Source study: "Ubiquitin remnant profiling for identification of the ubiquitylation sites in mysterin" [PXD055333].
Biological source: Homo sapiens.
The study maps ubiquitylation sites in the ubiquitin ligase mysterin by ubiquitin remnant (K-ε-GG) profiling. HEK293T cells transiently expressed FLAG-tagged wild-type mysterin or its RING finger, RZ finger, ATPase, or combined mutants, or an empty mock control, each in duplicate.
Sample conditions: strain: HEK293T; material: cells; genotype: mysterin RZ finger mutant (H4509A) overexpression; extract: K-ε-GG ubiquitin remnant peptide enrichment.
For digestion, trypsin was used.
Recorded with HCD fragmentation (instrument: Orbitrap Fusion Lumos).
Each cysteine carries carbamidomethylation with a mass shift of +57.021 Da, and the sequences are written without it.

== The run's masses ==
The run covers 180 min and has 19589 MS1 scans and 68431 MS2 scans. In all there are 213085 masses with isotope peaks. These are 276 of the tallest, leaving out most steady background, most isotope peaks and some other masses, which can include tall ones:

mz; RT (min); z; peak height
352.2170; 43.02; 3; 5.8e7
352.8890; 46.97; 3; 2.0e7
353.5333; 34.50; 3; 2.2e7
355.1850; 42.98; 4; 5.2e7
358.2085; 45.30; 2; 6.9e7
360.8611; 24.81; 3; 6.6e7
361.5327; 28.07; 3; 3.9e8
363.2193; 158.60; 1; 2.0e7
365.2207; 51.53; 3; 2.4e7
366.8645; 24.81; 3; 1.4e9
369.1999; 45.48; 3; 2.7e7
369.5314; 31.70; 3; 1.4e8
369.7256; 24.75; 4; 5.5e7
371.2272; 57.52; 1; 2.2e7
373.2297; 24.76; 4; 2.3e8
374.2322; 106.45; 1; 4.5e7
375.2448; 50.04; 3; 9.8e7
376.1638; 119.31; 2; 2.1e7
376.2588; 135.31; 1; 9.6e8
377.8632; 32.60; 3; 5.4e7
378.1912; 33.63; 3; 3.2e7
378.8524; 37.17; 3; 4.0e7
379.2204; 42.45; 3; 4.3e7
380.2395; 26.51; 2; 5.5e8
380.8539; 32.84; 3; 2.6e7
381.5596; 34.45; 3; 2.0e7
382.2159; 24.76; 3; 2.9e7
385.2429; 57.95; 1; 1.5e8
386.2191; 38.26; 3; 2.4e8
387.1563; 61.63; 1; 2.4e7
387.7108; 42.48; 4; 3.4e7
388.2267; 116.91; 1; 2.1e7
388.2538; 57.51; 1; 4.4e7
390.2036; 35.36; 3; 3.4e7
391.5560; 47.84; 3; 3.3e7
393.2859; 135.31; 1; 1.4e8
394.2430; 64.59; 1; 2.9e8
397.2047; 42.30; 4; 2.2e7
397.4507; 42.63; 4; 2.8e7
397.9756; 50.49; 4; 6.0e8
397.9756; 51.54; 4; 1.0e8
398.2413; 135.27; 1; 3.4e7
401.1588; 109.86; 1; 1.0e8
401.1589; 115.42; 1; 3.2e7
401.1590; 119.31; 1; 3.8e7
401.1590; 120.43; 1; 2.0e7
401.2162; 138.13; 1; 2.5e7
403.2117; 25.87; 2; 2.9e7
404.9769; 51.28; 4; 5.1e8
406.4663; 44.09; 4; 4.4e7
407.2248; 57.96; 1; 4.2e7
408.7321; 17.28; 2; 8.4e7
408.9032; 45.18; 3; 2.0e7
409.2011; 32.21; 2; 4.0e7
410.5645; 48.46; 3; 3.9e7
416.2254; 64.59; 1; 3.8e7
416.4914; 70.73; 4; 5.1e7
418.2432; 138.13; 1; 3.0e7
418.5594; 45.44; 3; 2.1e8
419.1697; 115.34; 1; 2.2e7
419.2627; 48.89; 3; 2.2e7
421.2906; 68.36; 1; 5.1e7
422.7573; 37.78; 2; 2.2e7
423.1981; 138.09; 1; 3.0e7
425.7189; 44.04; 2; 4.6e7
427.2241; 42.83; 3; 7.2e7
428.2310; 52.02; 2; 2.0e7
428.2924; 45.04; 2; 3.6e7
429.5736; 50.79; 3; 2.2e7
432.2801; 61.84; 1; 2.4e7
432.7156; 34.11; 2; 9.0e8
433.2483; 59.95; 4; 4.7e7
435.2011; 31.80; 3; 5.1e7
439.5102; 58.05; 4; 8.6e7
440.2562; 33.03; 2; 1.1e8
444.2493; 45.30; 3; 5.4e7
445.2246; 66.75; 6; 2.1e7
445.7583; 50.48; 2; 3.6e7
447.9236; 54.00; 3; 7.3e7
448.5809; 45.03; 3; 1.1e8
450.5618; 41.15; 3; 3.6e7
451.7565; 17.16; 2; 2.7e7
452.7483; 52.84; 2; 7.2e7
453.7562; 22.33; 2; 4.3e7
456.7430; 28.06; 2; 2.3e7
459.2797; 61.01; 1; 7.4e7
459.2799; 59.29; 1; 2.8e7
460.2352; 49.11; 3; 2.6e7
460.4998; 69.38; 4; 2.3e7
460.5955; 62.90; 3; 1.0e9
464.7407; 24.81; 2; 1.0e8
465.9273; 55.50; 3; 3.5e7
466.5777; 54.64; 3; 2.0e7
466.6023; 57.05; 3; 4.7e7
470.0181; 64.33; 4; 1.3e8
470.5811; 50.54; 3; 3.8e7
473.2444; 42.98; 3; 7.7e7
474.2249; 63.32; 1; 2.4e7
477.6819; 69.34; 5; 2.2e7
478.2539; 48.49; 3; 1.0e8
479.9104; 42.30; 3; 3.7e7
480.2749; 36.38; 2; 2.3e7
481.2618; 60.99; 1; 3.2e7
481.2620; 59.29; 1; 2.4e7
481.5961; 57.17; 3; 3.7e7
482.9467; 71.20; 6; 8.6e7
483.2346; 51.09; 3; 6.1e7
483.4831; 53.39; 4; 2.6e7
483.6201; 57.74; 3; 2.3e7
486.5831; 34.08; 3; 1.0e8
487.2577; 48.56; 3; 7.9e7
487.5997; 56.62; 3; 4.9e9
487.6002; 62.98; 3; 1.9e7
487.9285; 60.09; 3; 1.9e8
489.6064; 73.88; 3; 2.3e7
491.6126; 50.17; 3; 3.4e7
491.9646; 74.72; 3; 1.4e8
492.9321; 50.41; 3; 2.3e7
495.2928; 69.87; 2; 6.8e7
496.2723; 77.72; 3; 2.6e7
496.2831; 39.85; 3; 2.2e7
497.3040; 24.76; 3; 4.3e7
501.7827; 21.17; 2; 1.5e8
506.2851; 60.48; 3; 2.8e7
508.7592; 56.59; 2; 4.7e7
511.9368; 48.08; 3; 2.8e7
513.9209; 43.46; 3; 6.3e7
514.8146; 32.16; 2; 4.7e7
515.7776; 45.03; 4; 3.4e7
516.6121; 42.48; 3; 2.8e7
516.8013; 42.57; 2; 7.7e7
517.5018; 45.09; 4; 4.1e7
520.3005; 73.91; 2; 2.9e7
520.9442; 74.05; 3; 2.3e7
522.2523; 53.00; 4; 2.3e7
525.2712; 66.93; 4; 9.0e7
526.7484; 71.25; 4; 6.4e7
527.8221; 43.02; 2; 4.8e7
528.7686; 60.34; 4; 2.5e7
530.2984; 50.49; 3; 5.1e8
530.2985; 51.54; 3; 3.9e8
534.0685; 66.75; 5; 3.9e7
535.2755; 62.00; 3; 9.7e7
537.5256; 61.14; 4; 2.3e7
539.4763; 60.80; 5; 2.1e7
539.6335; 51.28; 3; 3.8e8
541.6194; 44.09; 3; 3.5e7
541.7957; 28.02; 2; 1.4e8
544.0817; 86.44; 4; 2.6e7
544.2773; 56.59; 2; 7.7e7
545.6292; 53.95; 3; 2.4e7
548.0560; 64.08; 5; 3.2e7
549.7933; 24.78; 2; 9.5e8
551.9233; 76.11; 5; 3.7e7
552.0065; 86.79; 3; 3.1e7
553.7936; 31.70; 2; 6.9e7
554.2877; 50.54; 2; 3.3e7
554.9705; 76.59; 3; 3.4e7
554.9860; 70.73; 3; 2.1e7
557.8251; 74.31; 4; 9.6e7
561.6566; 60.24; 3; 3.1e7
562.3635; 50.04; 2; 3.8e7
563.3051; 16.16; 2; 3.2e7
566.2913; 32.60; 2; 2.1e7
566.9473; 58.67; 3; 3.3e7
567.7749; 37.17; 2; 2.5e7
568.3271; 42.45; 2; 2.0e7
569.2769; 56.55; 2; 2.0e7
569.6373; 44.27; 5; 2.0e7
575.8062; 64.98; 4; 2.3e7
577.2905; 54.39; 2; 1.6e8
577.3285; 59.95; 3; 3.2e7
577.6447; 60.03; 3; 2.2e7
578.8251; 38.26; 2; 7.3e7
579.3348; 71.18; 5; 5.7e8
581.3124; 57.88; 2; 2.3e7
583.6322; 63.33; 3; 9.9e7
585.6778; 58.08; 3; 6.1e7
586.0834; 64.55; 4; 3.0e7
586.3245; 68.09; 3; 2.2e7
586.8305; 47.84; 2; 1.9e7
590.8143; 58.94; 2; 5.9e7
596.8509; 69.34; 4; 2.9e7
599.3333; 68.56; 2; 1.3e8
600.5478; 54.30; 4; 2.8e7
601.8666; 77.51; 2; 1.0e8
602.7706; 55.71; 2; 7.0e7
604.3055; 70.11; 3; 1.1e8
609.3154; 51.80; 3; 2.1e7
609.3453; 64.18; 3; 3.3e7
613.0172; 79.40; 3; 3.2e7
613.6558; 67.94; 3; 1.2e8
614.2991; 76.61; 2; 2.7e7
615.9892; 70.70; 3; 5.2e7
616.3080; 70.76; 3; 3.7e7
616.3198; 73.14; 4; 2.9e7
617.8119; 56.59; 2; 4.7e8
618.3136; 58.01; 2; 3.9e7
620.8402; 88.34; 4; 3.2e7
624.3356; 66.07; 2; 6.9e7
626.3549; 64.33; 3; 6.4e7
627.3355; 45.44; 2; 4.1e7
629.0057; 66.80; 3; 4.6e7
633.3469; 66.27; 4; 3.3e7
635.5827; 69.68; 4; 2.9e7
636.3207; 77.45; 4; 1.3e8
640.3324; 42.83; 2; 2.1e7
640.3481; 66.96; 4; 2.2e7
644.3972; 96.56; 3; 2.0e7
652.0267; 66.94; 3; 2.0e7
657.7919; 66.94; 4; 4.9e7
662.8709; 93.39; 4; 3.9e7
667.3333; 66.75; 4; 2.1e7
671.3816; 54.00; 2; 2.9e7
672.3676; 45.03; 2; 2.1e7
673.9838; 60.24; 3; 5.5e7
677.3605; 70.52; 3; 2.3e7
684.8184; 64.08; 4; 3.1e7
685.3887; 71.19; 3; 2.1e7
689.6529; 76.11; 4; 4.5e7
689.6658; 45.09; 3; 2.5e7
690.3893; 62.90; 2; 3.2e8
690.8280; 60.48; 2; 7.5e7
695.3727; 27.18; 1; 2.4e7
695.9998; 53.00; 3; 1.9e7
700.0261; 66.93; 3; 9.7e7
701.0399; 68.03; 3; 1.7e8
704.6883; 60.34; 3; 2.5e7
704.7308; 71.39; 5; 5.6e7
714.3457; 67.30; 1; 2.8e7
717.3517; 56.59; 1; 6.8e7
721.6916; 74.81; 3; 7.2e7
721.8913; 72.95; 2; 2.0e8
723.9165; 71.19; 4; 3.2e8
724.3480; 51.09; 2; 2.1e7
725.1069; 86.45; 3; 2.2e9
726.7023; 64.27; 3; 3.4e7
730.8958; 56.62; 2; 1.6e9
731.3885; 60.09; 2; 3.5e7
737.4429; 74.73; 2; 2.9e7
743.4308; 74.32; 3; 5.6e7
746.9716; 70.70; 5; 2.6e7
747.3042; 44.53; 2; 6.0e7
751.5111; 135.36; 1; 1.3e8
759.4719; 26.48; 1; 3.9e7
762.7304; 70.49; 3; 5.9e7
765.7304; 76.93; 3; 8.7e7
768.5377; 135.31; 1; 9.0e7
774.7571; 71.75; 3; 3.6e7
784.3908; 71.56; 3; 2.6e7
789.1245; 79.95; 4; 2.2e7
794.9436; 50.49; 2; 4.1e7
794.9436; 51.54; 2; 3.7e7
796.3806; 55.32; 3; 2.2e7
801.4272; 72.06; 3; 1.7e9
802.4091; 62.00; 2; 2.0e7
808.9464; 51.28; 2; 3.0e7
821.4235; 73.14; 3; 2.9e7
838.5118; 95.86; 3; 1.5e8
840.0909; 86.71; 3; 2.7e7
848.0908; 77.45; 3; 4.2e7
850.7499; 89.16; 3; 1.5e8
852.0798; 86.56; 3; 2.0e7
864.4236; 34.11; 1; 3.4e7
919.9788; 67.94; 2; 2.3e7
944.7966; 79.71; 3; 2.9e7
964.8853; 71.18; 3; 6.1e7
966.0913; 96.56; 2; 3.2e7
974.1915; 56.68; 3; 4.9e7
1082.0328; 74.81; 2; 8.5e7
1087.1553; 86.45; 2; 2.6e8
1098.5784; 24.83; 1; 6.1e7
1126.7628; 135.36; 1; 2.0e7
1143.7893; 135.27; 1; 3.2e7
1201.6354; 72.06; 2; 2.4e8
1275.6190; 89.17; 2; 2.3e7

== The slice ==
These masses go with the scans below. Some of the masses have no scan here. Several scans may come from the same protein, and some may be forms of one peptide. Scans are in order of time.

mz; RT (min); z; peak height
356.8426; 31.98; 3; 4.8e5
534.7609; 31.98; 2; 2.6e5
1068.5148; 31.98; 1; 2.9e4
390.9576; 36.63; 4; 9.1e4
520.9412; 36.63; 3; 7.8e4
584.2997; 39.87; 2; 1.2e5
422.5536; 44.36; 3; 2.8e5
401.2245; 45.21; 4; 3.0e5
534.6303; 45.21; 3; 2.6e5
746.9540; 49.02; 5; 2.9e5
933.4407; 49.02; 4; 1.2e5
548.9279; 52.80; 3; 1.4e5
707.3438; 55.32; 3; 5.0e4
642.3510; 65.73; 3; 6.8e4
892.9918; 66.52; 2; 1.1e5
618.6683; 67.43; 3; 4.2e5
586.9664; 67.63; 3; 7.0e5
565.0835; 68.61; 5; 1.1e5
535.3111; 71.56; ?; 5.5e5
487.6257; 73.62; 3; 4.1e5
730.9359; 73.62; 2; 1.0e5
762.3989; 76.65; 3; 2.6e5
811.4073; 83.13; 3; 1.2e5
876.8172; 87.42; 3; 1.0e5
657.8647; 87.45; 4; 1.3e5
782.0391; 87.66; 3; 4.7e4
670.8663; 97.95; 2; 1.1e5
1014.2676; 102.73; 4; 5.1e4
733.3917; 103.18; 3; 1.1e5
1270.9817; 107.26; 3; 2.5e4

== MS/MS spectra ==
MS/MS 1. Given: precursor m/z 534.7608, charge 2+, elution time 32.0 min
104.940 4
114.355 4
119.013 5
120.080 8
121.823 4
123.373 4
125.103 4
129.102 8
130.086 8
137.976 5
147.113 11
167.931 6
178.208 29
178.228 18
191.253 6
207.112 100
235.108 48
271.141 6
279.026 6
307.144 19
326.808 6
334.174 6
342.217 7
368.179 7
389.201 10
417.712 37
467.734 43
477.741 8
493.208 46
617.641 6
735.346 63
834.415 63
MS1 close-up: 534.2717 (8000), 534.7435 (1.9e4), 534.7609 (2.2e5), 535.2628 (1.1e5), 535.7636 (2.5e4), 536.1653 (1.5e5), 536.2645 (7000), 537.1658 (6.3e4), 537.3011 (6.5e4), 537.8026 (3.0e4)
Annotated peaks: 147.113 = y1 +K | 307.144 = y2 +C | 493.208 = y4 +GE | 735.346 = y5 +K[GG] | 368.179 = y5^2 | 834.415 = y6 +V | 417.712 = y6^2 | 235.108 = b2 +SF | 334.174 = b3 +V | 129.102 = y1-18 | 130.086 = y1-17 | 207.112 = a2 | 120.080 = imm(F)
Matches:
1) SFVK[GG]GECK	0.99
Protein: Zinc finger CCCH-type antiviral protein 1-like (ZC3HAV1L, Q96H79)

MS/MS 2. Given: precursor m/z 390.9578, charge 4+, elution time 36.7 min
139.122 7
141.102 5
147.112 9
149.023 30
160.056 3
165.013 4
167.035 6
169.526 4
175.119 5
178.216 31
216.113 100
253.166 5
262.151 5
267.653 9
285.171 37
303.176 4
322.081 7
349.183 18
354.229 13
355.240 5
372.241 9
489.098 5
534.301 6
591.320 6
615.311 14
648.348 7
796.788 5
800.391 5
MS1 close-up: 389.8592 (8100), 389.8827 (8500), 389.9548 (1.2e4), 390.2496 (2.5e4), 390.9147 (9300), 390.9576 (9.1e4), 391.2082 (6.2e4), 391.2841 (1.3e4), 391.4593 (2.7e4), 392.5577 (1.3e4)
Annotated peaks: 175.119 = y1 +R | 262.151 = y2 +S | 349.183 = y3 +S | 591.320 = y4 +K[GG] | 648.348 = y5 +G | 615.311 = b5 | 800.391 = b7 +AN | 253.166 = b2-17
Matches:
1) LRETDANLGK[GG]SSR	0.99
Protein: Vesicle transport through interaction with t-SNAREs homolog 1A (VTI1A, Q96AJ9)

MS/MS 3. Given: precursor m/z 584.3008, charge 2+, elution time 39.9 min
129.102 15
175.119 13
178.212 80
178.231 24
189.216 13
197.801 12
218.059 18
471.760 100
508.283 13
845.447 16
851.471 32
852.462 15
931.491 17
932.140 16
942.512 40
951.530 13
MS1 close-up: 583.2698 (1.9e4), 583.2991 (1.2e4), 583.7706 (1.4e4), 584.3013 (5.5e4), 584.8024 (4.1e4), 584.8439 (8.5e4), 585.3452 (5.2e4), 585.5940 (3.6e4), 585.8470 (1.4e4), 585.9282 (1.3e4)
Annotated peaks: 175.119 = y1 +R | 508.283 = y4 +IYG | 851.471 = y6 +TK[GG] | 218.059 = b2 +GC
Matches:
1) GCVTK[GG]IYGR	0.99
Protein: RNA 3'-terminal phosphate cyclase (RTCA, O00442)

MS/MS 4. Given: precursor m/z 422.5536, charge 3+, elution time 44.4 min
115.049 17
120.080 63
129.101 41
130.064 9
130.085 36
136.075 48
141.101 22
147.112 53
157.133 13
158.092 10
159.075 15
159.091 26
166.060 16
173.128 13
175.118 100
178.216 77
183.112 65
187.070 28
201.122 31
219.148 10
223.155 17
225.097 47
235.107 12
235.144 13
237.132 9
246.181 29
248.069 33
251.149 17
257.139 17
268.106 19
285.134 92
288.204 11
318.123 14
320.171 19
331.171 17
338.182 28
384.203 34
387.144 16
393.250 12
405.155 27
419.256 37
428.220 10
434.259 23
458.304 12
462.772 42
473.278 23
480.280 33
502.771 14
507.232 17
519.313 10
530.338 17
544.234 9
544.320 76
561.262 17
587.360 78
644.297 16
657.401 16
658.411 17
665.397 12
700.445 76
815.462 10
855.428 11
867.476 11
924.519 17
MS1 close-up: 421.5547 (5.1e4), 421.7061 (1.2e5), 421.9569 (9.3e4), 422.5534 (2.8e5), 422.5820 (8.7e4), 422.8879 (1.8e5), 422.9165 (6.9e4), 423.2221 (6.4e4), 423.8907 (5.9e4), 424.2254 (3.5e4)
Annotated peaks: 147.112 = y1 +K | 246.181 = y2 +V | 393.250 = y3 +F | 480.280 = y4 +S | 285.134 = b2 +FH | 384.203 = b3 +V | 544.234 = b4 +C | 129.101 = y1-18 | 130.085 = y1-17 | 257.139 = a2 | 120.080 = imm(F)
Matches:
1) FHVCK[GG]SFVK	0.99
Protein: Zinc finger CCCH-type antiviral protein 1-like (ZC3HAV1L, Q96H79)

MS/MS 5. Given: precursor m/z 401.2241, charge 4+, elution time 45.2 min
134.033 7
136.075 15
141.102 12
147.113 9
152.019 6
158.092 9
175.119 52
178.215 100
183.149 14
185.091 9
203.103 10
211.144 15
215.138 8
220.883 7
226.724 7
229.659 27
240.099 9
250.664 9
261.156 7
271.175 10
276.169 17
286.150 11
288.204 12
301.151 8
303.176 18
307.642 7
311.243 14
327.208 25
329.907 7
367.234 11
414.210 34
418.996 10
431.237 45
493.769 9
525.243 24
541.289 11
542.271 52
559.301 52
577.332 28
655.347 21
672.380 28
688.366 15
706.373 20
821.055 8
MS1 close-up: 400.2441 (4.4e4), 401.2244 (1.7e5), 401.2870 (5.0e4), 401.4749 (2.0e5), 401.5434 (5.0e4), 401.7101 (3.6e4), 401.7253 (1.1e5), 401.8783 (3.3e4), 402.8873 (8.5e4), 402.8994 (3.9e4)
Annotated peaks: 175.119 = y1 +R | 303.176 = y2 +Q | 431.237 = y3 +Q | 559.301 = y4 +Q | 672.380 = y5 +I | 276.169 = b2 +FK | 688.366 = b6 | 158.092 = y1-17 | 286.150 = y2-17 | 414.210 = y3-17 | 542.271 = y4-17 | 655.347 = y5-17 | 183.149 = internal PL-28 | 211.144 = internal PL
Matches:
1) FKPLSDK[GG]IQQQR	0.98
Protein: Replication factor C subunit 4 (RFC4, P35249)

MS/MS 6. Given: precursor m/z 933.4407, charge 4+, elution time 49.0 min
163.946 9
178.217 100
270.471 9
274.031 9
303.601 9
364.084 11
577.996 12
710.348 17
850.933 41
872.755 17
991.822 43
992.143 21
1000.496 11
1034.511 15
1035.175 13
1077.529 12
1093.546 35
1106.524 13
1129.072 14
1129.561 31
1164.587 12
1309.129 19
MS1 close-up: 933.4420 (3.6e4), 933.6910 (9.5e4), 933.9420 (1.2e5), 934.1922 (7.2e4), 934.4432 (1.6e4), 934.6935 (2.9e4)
Annotated peaks: 710.348 = y11^2 | 850.933 = y14^2 +PAL | 1000.496 = y16^2 +GK[GG] | 1093.546 = y18^2 +GE | 1129.072 = y19^2 +A | 1164.587 = y20^2 +A | 872.755 = y24^3
Matches:
1) EPTSSEQGGLEGSGSAAGEGK[GG]PALSEEERQEQTKR	0.60
Protein: UBX domain-containing protein 1 (UBXN1, Q04323), if the peptide is right

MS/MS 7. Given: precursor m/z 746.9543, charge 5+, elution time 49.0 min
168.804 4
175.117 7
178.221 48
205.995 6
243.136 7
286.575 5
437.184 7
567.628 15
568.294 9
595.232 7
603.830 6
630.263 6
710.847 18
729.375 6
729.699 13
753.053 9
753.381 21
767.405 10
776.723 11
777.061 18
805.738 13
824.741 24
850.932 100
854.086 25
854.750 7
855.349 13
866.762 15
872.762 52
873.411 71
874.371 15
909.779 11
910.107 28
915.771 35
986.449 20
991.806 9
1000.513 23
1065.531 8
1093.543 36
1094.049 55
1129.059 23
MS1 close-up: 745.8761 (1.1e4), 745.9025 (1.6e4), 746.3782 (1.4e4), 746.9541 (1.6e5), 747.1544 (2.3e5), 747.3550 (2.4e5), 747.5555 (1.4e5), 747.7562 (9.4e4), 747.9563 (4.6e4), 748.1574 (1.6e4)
Annotated peaks: 175.117 = y1 +R | 850.932 = y14^2 | 567.628 = y14^3 | 1000.513 = y16^2 +GK[GG] | 1093.543 = y18^2 +GE | 729.375 = y18^3 | 1129.059 = y19^2 +A | 753.053 = y19^3 | 776.723 = y20^3 +A | 805.738 = y21^3 +S | 824.741 = y22^3 +G | 872.762 = y24^3 +GS | 915.771 = y25^3 +E | 986.449 = b10 | 855.349 = b9-18 | 243.136 = internal LE | 753.381 = y19^3+i | 777.061 = y20^3+i | 1094.049 = y18^2+i
Matches:
1) EPTSSEQGGLEGSGSAAGEGK[GG]PALSEEERQEQTKR	0.90
Protein: UBX domain-containing protein 1 (UBXN1, Q04323)

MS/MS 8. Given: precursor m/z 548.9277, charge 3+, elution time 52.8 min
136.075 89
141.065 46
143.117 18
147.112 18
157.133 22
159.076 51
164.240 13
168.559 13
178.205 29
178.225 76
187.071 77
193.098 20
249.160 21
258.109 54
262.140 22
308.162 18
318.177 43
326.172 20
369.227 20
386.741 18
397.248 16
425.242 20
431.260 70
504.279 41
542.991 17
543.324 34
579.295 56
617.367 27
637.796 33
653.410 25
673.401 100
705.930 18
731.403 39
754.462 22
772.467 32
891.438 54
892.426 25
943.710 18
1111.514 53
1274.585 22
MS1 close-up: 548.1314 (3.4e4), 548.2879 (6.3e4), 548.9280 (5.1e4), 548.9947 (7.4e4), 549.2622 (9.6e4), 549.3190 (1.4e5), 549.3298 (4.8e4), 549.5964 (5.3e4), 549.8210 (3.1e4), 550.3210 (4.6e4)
Annotated peaks: 147.112 = y1 +K | 262.140 = y2 +D | 504.279 = y3 +K[GG] | 617.367 = y4 +L | 731.403 = y5 +N | 891.438 = y6 +C | 1111.514 = y8 +GY | 1274.585 = y9 +Y | 637.796 = y9^2 | 187.071 = b2 +GE | 258.109 = b3 +A | 159.076 = a2 | 136.075 = imm(Y)
Matches:
1) GEALYGYCNLK[GG]DK	0.99
Protein: Zinc finger CCCH-type antiviral protein 1-like (ZC3HAV1L, Q96H79)

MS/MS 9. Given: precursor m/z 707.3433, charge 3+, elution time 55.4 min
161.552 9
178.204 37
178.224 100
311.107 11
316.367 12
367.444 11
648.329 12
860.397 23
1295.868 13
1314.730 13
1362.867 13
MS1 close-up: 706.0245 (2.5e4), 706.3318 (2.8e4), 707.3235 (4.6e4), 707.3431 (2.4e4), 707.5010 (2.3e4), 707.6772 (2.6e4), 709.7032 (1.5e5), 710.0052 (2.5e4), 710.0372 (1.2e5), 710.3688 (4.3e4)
Annotated peaks: 648.329 = y6 | 860.397 = y8 +PD
Matches:
1) ELASK[GG]QVQFDPDSPETSK	0.60
Protein: Mitogen-activated protein kinase kinase kinase 3 (MAP3K3, Q99759), if the peptide is right

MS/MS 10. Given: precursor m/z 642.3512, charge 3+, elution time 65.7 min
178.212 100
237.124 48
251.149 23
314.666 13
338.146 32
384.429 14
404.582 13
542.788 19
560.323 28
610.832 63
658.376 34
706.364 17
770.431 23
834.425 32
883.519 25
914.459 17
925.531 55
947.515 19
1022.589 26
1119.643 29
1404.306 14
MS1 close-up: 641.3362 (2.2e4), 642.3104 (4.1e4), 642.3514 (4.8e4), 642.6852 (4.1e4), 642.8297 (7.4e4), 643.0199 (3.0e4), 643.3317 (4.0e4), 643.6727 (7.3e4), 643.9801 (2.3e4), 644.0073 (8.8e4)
Annotated peaks: 658.376 = y6 | 925.531 = y9 +PGL | 1022.589 = y10 +P | 1119.643 = y11 +P | 560.323 = y11^2 | 237.124 = a2
Matches:
1) TYLDK[GG]APPPGLPAETIK	0.90
Protein: Cyclin-dependent kinase 4 (CDK4, P11802)

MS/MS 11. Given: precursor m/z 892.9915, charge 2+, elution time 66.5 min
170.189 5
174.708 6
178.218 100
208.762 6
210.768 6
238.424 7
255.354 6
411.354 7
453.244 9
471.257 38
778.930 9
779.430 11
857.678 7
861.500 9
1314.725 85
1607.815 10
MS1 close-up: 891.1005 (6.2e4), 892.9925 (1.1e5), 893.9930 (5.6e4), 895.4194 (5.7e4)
Annotated peaks: 861.500 = y9 | 1314.725 = y13 | 778.930 = y14^2 +K[GG] | 471.257 = b3 +DLK[GG] | 453.244 = b3-18 | 779.430 = y14^2+i
Matches:
1) DLK[GG]PENILVTSGGTVK	0.60
Protein: Cyclin-dependent kinase 4 (CDK4, P11802), if the peptide is right

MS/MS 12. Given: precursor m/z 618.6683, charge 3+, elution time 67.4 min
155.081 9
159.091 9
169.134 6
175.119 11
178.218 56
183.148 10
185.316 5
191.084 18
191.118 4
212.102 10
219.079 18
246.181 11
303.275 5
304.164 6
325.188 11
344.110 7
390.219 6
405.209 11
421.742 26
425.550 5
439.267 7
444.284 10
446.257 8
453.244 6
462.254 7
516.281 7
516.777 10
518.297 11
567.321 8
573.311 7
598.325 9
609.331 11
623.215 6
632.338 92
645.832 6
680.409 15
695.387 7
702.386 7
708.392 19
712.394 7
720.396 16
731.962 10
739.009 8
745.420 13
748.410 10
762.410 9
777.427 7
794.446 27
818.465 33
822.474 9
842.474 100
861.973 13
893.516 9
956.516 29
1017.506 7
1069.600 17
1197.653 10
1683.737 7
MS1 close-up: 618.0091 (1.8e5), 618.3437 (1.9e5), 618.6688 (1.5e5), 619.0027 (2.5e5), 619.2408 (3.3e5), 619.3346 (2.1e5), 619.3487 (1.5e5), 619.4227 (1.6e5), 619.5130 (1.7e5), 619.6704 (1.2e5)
Annotated peaks: 175.119 = y1 +R | 304.164 = y2 +E | 405.209 = y3 +T | 518.297 = y4 +L | 632.338 = y5 +N | 745.420 = y6 +I | 842.474 = y7 +P | 421.742 = y7^2 | 956.516 = y8 +N | 1069.600 = y9 +L | 1197.653 = y10 +Q | 720.396 = y11^2 +K[GG] | 818.465 = y13^2 +PV | 861.973 = y14^2 +S | 219.079 = b2 +MS | 191.084 = a2 | 212.102 = internal NP | 325.188 = internal LNP | 439.267 = internal PVK[GG] | 453.244 = internal QLNP | 567.321 = internal PVK[GG]Q | 680.409 = internal PVK[GG]QL
Matches:
1) MSPVK[GG]QLNPINLTER	0.99
Protein: RNA 3'-terminal phosphate cyclase (RTCA, O00442)

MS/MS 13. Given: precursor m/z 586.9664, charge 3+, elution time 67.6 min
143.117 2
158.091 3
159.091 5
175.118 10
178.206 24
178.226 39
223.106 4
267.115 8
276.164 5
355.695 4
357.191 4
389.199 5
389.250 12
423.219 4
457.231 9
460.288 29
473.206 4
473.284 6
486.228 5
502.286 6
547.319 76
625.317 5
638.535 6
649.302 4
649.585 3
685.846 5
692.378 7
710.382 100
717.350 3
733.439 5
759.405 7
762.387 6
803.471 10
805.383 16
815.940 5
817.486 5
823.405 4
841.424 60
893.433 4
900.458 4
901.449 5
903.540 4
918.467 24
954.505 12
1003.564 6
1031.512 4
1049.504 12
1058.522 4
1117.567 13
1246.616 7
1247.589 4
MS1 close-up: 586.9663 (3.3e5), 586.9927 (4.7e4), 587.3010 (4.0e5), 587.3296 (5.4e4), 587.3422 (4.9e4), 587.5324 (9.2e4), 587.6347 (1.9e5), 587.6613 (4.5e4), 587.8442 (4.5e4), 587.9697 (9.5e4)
Annotated peaks: no ion series assigned
Matches: not identified

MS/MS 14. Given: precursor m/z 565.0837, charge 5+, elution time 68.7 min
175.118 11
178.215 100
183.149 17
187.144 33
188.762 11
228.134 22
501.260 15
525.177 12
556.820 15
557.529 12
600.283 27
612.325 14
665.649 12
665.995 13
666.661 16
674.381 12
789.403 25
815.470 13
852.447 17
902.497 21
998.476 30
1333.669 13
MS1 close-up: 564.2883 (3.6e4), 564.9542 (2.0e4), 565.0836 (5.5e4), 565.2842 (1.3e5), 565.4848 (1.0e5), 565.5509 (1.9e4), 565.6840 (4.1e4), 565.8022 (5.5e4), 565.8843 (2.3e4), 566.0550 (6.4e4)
Annotated peaks: no ion series assigned
Matches: unassigned

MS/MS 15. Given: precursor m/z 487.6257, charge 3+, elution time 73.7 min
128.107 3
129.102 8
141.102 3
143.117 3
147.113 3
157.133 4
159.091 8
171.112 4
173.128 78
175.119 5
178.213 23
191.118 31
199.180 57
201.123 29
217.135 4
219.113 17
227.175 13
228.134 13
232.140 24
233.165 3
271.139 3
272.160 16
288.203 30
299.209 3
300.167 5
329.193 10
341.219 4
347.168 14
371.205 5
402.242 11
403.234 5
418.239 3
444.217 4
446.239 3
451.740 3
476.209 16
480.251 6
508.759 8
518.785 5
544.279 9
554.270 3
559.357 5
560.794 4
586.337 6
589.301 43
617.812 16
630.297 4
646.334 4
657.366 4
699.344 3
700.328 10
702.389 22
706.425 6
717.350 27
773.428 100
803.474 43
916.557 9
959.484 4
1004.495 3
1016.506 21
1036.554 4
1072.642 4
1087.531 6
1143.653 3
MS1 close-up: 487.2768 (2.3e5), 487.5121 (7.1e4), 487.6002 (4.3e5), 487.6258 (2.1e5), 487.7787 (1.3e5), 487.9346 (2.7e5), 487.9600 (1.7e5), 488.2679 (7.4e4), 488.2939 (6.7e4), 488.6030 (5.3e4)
Annotated peaks: 147.113 = y1 +K | 559.357 = y4 +K[GG]VA | 706.425 = y5 +F | 803.474 = y6 +P | 402.242 = y6^2 | 916.557 = y7 +L | 1072.642 = y9 +GV | 219.113 = b2 +AF | 446.239 = b5 +VAG | 129.102 = y1-18 | 201.123 = y2-17 | 299.209 = y3-18 | 300.167 = b3-18 | 371.205 = b4-18 | 191.118 = a2
Matches:
1) AFVAGVLPFK[GG]VAK	0.98
Protein: RNA 3'-terminal phosphate cyclase (RTCA, O00442)

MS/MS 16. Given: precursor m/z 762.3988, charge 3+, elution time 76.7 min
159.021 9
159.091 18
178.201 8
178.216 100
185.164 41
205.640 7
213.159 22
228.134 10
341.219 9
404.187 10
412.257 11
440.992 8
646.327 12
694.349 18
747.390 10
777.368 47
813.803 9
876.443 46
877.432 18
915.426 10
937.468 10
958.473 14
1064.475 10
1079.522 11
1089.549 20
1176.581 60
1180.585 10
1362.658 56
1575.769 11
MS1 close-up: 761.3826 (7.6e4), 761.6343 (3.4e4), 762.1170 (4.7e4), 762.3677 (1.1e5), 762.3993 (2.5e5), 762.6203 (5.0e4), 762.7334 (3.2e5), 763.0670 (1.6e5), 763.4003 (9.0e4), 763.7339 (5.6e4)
Annotated peaks: 404.187 = y3 +NDR | 646.327 = y4 +K[GG] | 777.368 = y5 +M | 876.443 = y6 +V | 1089.549 = y8 +NV | 1176.581 = y9 +S | 1362.658 = y10 +W | 1575.769 = y12 +NV | 937.468 = y15^2 +LNA | 213.159 = b2 +IV | 341.219 = b3 +Q | 412.257 = b4 +A | 958.473 = y7-17 | 185.164 = a2 | 228.134 = internal VQ | 159.091 = imm(W)
Matches:
1) IVQALNANVWSNVVMK[GG]NDR	0.99
Protein: Alpha- and gamma-adaptin-binding protein p34 (AAGAB, Q6PD74)

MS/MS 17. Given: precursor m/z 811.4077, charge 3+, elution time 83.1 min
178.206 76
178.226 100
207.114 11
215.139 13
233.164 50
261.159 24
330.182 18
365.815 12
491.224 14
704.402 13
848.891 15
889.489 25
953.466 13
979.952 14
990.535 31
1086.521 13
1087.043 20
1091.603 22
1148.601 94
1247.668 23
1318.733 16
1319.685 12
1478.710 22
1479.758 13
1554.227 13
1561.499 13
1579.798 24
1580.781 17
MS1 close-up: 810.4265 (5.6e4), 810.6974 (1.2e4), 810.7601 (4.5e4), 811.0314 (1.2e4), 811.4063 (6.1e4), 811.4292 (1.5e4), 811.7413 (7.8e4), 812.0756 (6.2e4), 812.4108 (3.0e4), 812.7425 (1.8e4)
Annotated peaks: 704.402 = y5 | 889.489 = y7 +GQ | 990.535 = y8 +T | 1148.601 = y10 +GT | 1247.668 = y11 +V | 1318.733 = y12 +A | 1478.710 = y13 +C | 1579.798 = y14 +T | 1086.521 = y19^2 | 261.159 = b2 +FL | 330.182 = b3-18 | 233.164 = a2 | 215.139 = internal LT
Matches:
1) FLSFMNLTCAVGTTGQK[GG]SISR	0.90
Protein: Wings apart-like protein homolog (WAPL, Q7Z5K2)

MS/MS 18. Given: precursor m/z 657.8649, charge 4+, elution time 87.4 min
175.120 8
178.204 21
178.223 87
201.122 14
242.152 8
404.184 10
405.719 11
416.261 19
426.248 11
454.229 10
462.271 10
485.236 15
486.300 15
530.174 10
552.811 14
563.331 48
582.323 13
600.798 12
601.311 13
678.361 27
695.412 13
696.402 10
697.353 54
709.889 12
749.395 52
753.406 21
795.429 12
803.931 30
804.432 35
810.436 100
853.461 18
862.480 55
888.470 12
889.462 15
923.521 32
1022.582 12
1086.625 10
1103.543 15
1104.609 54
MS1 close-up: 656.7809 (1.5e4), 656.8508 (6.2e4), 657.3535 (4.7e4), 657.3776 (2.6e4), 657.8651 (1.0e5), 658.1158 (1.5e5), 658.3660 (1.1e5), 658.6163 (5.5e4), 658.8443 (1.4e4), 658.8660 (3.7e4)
Annotated peaks: 175.120 = y1 +R | 416.261 = y4 +GLA | 563.331 = y5 +F | 678.361 = y6 +D | 749.395 = y7 +A | 862.480 = y8 +L | 1104.609 = y9 +K[GG] | 552.811 = y9^2 | 709.889 = y13^2 | 753.406 = y14^2 +S | 803.931 = y15^2 +T | 853.461 = y16^2 +V | 697.353 = b6 | 810.436 = b7 +I | 405.719 = b7^2 | 923.521 = b8 +L | 462.271 = b8^2 | 1022.582 = b9 +V | 795.429 = y15-17^2 | 201.122 = a2 | 242.152 = internal GLA | 454.229 = internal PENI | 804.432 = y15^2+i
Matches:
1) DLKPENILVTSGGTVK[GG]LADFGLAR	0.99
Protein: Cyclin-dependent kinase 4 (CDK4, P11802)

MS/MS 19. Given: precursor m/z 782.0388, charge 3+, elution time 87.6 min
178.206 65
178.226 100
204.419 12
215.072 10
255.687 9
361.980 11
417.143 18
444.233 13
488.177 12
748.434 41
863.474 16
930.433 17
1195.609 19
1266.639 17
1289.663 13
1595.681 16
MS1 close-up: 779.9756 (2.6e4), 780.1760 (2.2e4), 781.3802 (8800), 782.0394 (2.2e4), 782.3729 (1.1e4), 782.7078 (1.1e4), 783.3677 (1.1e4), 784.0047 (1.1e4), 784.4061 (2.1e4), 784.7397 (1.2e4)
Annotated peaks: 748.434 = y6 | 863.474 = y7 +D | 1195.609 = y11 | 1266.639 = y12 +A | 417.143 = b4 | 488.177 = b5 +A
Matches:
1) [Acetyl]-MEGGAYGAGK[GG]AGGAFDPYTLVR	0.90
Protein: Synaptogyrin-1 (SYNGR1, O43759)

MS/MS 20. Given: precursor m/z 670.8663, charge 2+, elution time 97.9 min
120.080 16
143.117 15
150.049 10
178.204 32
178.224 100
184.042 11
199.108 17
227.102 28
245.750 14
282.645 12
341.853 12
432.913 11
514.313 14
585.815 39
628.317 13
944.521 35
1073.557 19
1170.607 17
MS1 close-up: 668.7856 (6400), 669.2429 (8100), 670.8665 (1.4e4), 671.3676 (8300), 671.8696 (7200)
Annotated peaks: no ion series assigned
Matches: no confident match

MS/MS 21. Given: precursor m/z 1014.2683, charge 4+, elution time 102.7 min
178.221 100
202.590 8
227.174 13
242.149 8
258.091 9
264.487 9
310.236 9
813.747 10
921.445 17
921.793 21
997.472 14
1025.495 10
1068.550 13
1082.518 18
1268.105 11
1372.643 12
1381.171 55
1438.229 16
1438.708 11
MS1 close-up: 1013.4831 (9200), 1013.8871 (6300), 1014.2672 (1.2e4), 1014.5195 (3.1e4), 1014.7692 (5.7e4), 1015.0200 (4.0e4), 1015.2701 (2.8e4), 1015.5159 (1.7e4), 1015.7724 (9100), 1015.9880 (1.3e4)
Annotated peaks: 997.472 = y8 | 1025.495 = y16^2 | 1268.105 = y20^2 | 1381.171 = y22^2 +PE | 227.174 = b2 +IL | 1372.643 = y22-17^2
Matches:
1) ILLLQNDPCLLPEVCLLYNK[GG]GEALYGYCNLKDK	0.60
Protein: Zinc finger CCCH-type antiviral protein 1-like (ZC3HAV1L, Q96H79), if the peptide is right

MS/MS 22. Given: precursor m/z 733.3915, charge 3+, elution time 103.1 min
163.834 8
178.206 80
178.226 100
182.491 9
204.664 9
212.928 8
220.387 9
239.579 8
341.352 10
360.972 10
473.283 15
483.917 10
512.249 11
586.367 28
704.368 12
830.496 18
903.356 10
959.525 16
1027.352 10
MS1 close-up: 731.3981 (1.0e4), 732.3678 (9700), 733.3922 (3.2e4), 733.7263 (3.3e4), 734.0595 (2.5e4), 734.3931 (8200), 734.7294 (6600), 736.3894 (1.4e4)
Annotated peaks: 473.283 = y4 | 586.367 = y5 +L | 830.496 = y7 +ML | 959.525 = y8 +E
Matches:
1) GVNADK[GG]VGIEAAEMLLANLR	0.60
Protein: RNA 3'-terminal phosphate cyclase (RTCA, O00442), if the peptide is right

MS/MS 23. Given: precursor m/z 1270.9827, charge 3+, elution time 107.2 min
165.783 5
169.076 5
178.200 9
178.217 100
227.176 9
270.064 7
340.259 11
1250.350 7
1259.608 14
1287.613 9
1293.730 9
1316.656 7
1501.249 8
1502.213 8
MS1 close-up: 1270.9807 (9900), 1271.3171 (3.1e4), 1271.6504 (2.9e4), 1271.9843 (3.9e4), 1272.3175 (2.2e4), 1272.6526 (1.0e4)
Annotated peaks: 1287.613 = y11 | 1259.608 = y20^2 | 1501.249 = y24^2 | 227.176 = b2 +IL | 340.259 = b3 +L | 1293.730 = b11
Matches:
1) ILLLQNDPCLLPEVCLLYNK[GG]GEALYGYCNLK	0.60
Protein: Zinc finger CCCH-type antiviral protein 1-like (ZC3HAV1L, Q96H79), if the peptide is right

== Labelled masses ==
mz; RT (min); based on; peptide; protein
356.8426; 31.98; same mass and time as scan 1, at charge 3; SFVK[GG]GECK; ZC3HAV1L
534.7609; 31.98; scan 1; SFVK[GG]GECK; ZC3HAV1L
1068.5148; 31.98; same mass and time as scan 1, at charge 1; SFVK[GG]GECK; ZC3HAV1L
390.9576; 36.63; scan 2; LRETDANLGK[GG]SSR; VTI1A
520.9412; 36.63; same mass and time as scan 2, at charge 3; LRETDANLGK[GG]SSR; VTI1A
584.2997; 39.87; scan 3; GCVTK[GG]IYGR; RTCA
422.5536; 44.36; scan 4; FHVCK[GG]SFVK; ZC3HAV1L
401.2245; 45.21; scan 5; FKPLSDK[GG]IQQQR; RFC4
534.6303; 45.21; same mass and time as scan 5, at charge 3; FKPLSDK[GG]IQQQR; RFC4
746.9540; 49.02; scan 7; EPTSSEQGGLEGSGSAAGEGK[GG]PALSEEERQEQTKR; UBXN1
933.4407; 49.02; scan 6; EPTSSEQGGLEGSGSAAGEGK[GG]PALSEEERQEQTKR (uncertain); UBXN1, if the peptide is right
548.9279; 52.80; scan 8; GEALYGYCNLK[GG]DK; ZC3HAV1L
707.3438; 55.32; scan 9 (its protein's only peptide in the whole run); ELASK[GG]QVQFDPDSPETSK (uncertain); MAP3K3, if the peptide is right (rests on one peptide)
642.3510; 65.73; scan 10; TYLDK[GG]APPPGLPAETIK; CDK4
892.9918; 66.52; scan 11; DLK[GG]PENILVTSGGTVK (uncertain); CDK4, if the peptide is right
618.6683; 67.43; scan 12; MSPVK[GG]QLNPINLTER; RTCA
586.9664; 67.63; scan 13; unknown; -
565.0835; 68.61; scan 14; unknown; -
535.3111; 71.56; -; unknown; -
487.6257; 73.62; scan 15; AFVAGVLPFK[GG]VAK; RTCA
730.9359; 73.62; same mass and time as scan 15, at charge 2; AFVAGVLPFK[GG]VAK; RTCA
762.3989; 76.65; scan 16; IVQALNANVWSNVVMK[GG]NDR; AAGAB
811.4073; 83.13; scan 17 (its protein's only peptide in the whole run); FLSFMNLTCAVGTTGQK[GG]SISR; WAPL (rests on one peptide)
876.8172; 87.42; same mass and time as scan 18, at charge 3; DLKPENILVTSGGTVK[GG]LADFGLAR; CDK4
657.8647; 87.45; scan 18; DLKPENILVTSGGTVK[GG]LADFGLAR; CDK4
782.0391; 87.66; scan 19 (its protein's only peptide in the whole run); [Acetyl]-MEGGAYGAGK[GG]AGGAFDPYTLVR; SYNGR1 (rests on one peptide)
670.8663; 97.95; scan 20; unknown; -
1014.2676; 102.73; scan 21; ILLLQNDPCLLPEVCLLYNK[GG]GEALYGYCNLKDK (uncertain); ZC3HAV1L, if the peptide is right
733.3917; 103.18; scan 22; GVNADK[GG]VGIEAAEMLLANLR (uncertain); RTCA, if the peptide is right
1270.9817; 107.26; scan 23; ILLLQNDPCLLPEVCLLYNK[GG]GEALYGYCNLK (uncertain); ZC3HAV1L, if the peptide is right

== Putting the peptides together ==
- Scans 1, 4 and 8: 3 peptides of Zinc finger CCCH-type antiviral protein 1-like (ZC3HAV1L, Q96H79). These scans cover residues 175-187 and 191-203 of its 300 residues. Scans 21 and 23 may belong here too.
- Scans 3, 12 and 15: 3 peptides of RNA 3'-terminal phosphate cyclase (RTCA, O00442). These scans cover residues 172-208 of its 366 residues. Scan 22 may belong here too.
- Scans 10 and 18: 2 peptides of Cyclin-dependent kinase 4 (CDK4, P11802). These scans cover residues 102-118 and 140-163 of its 303 residues. Scan 11 may belong here too.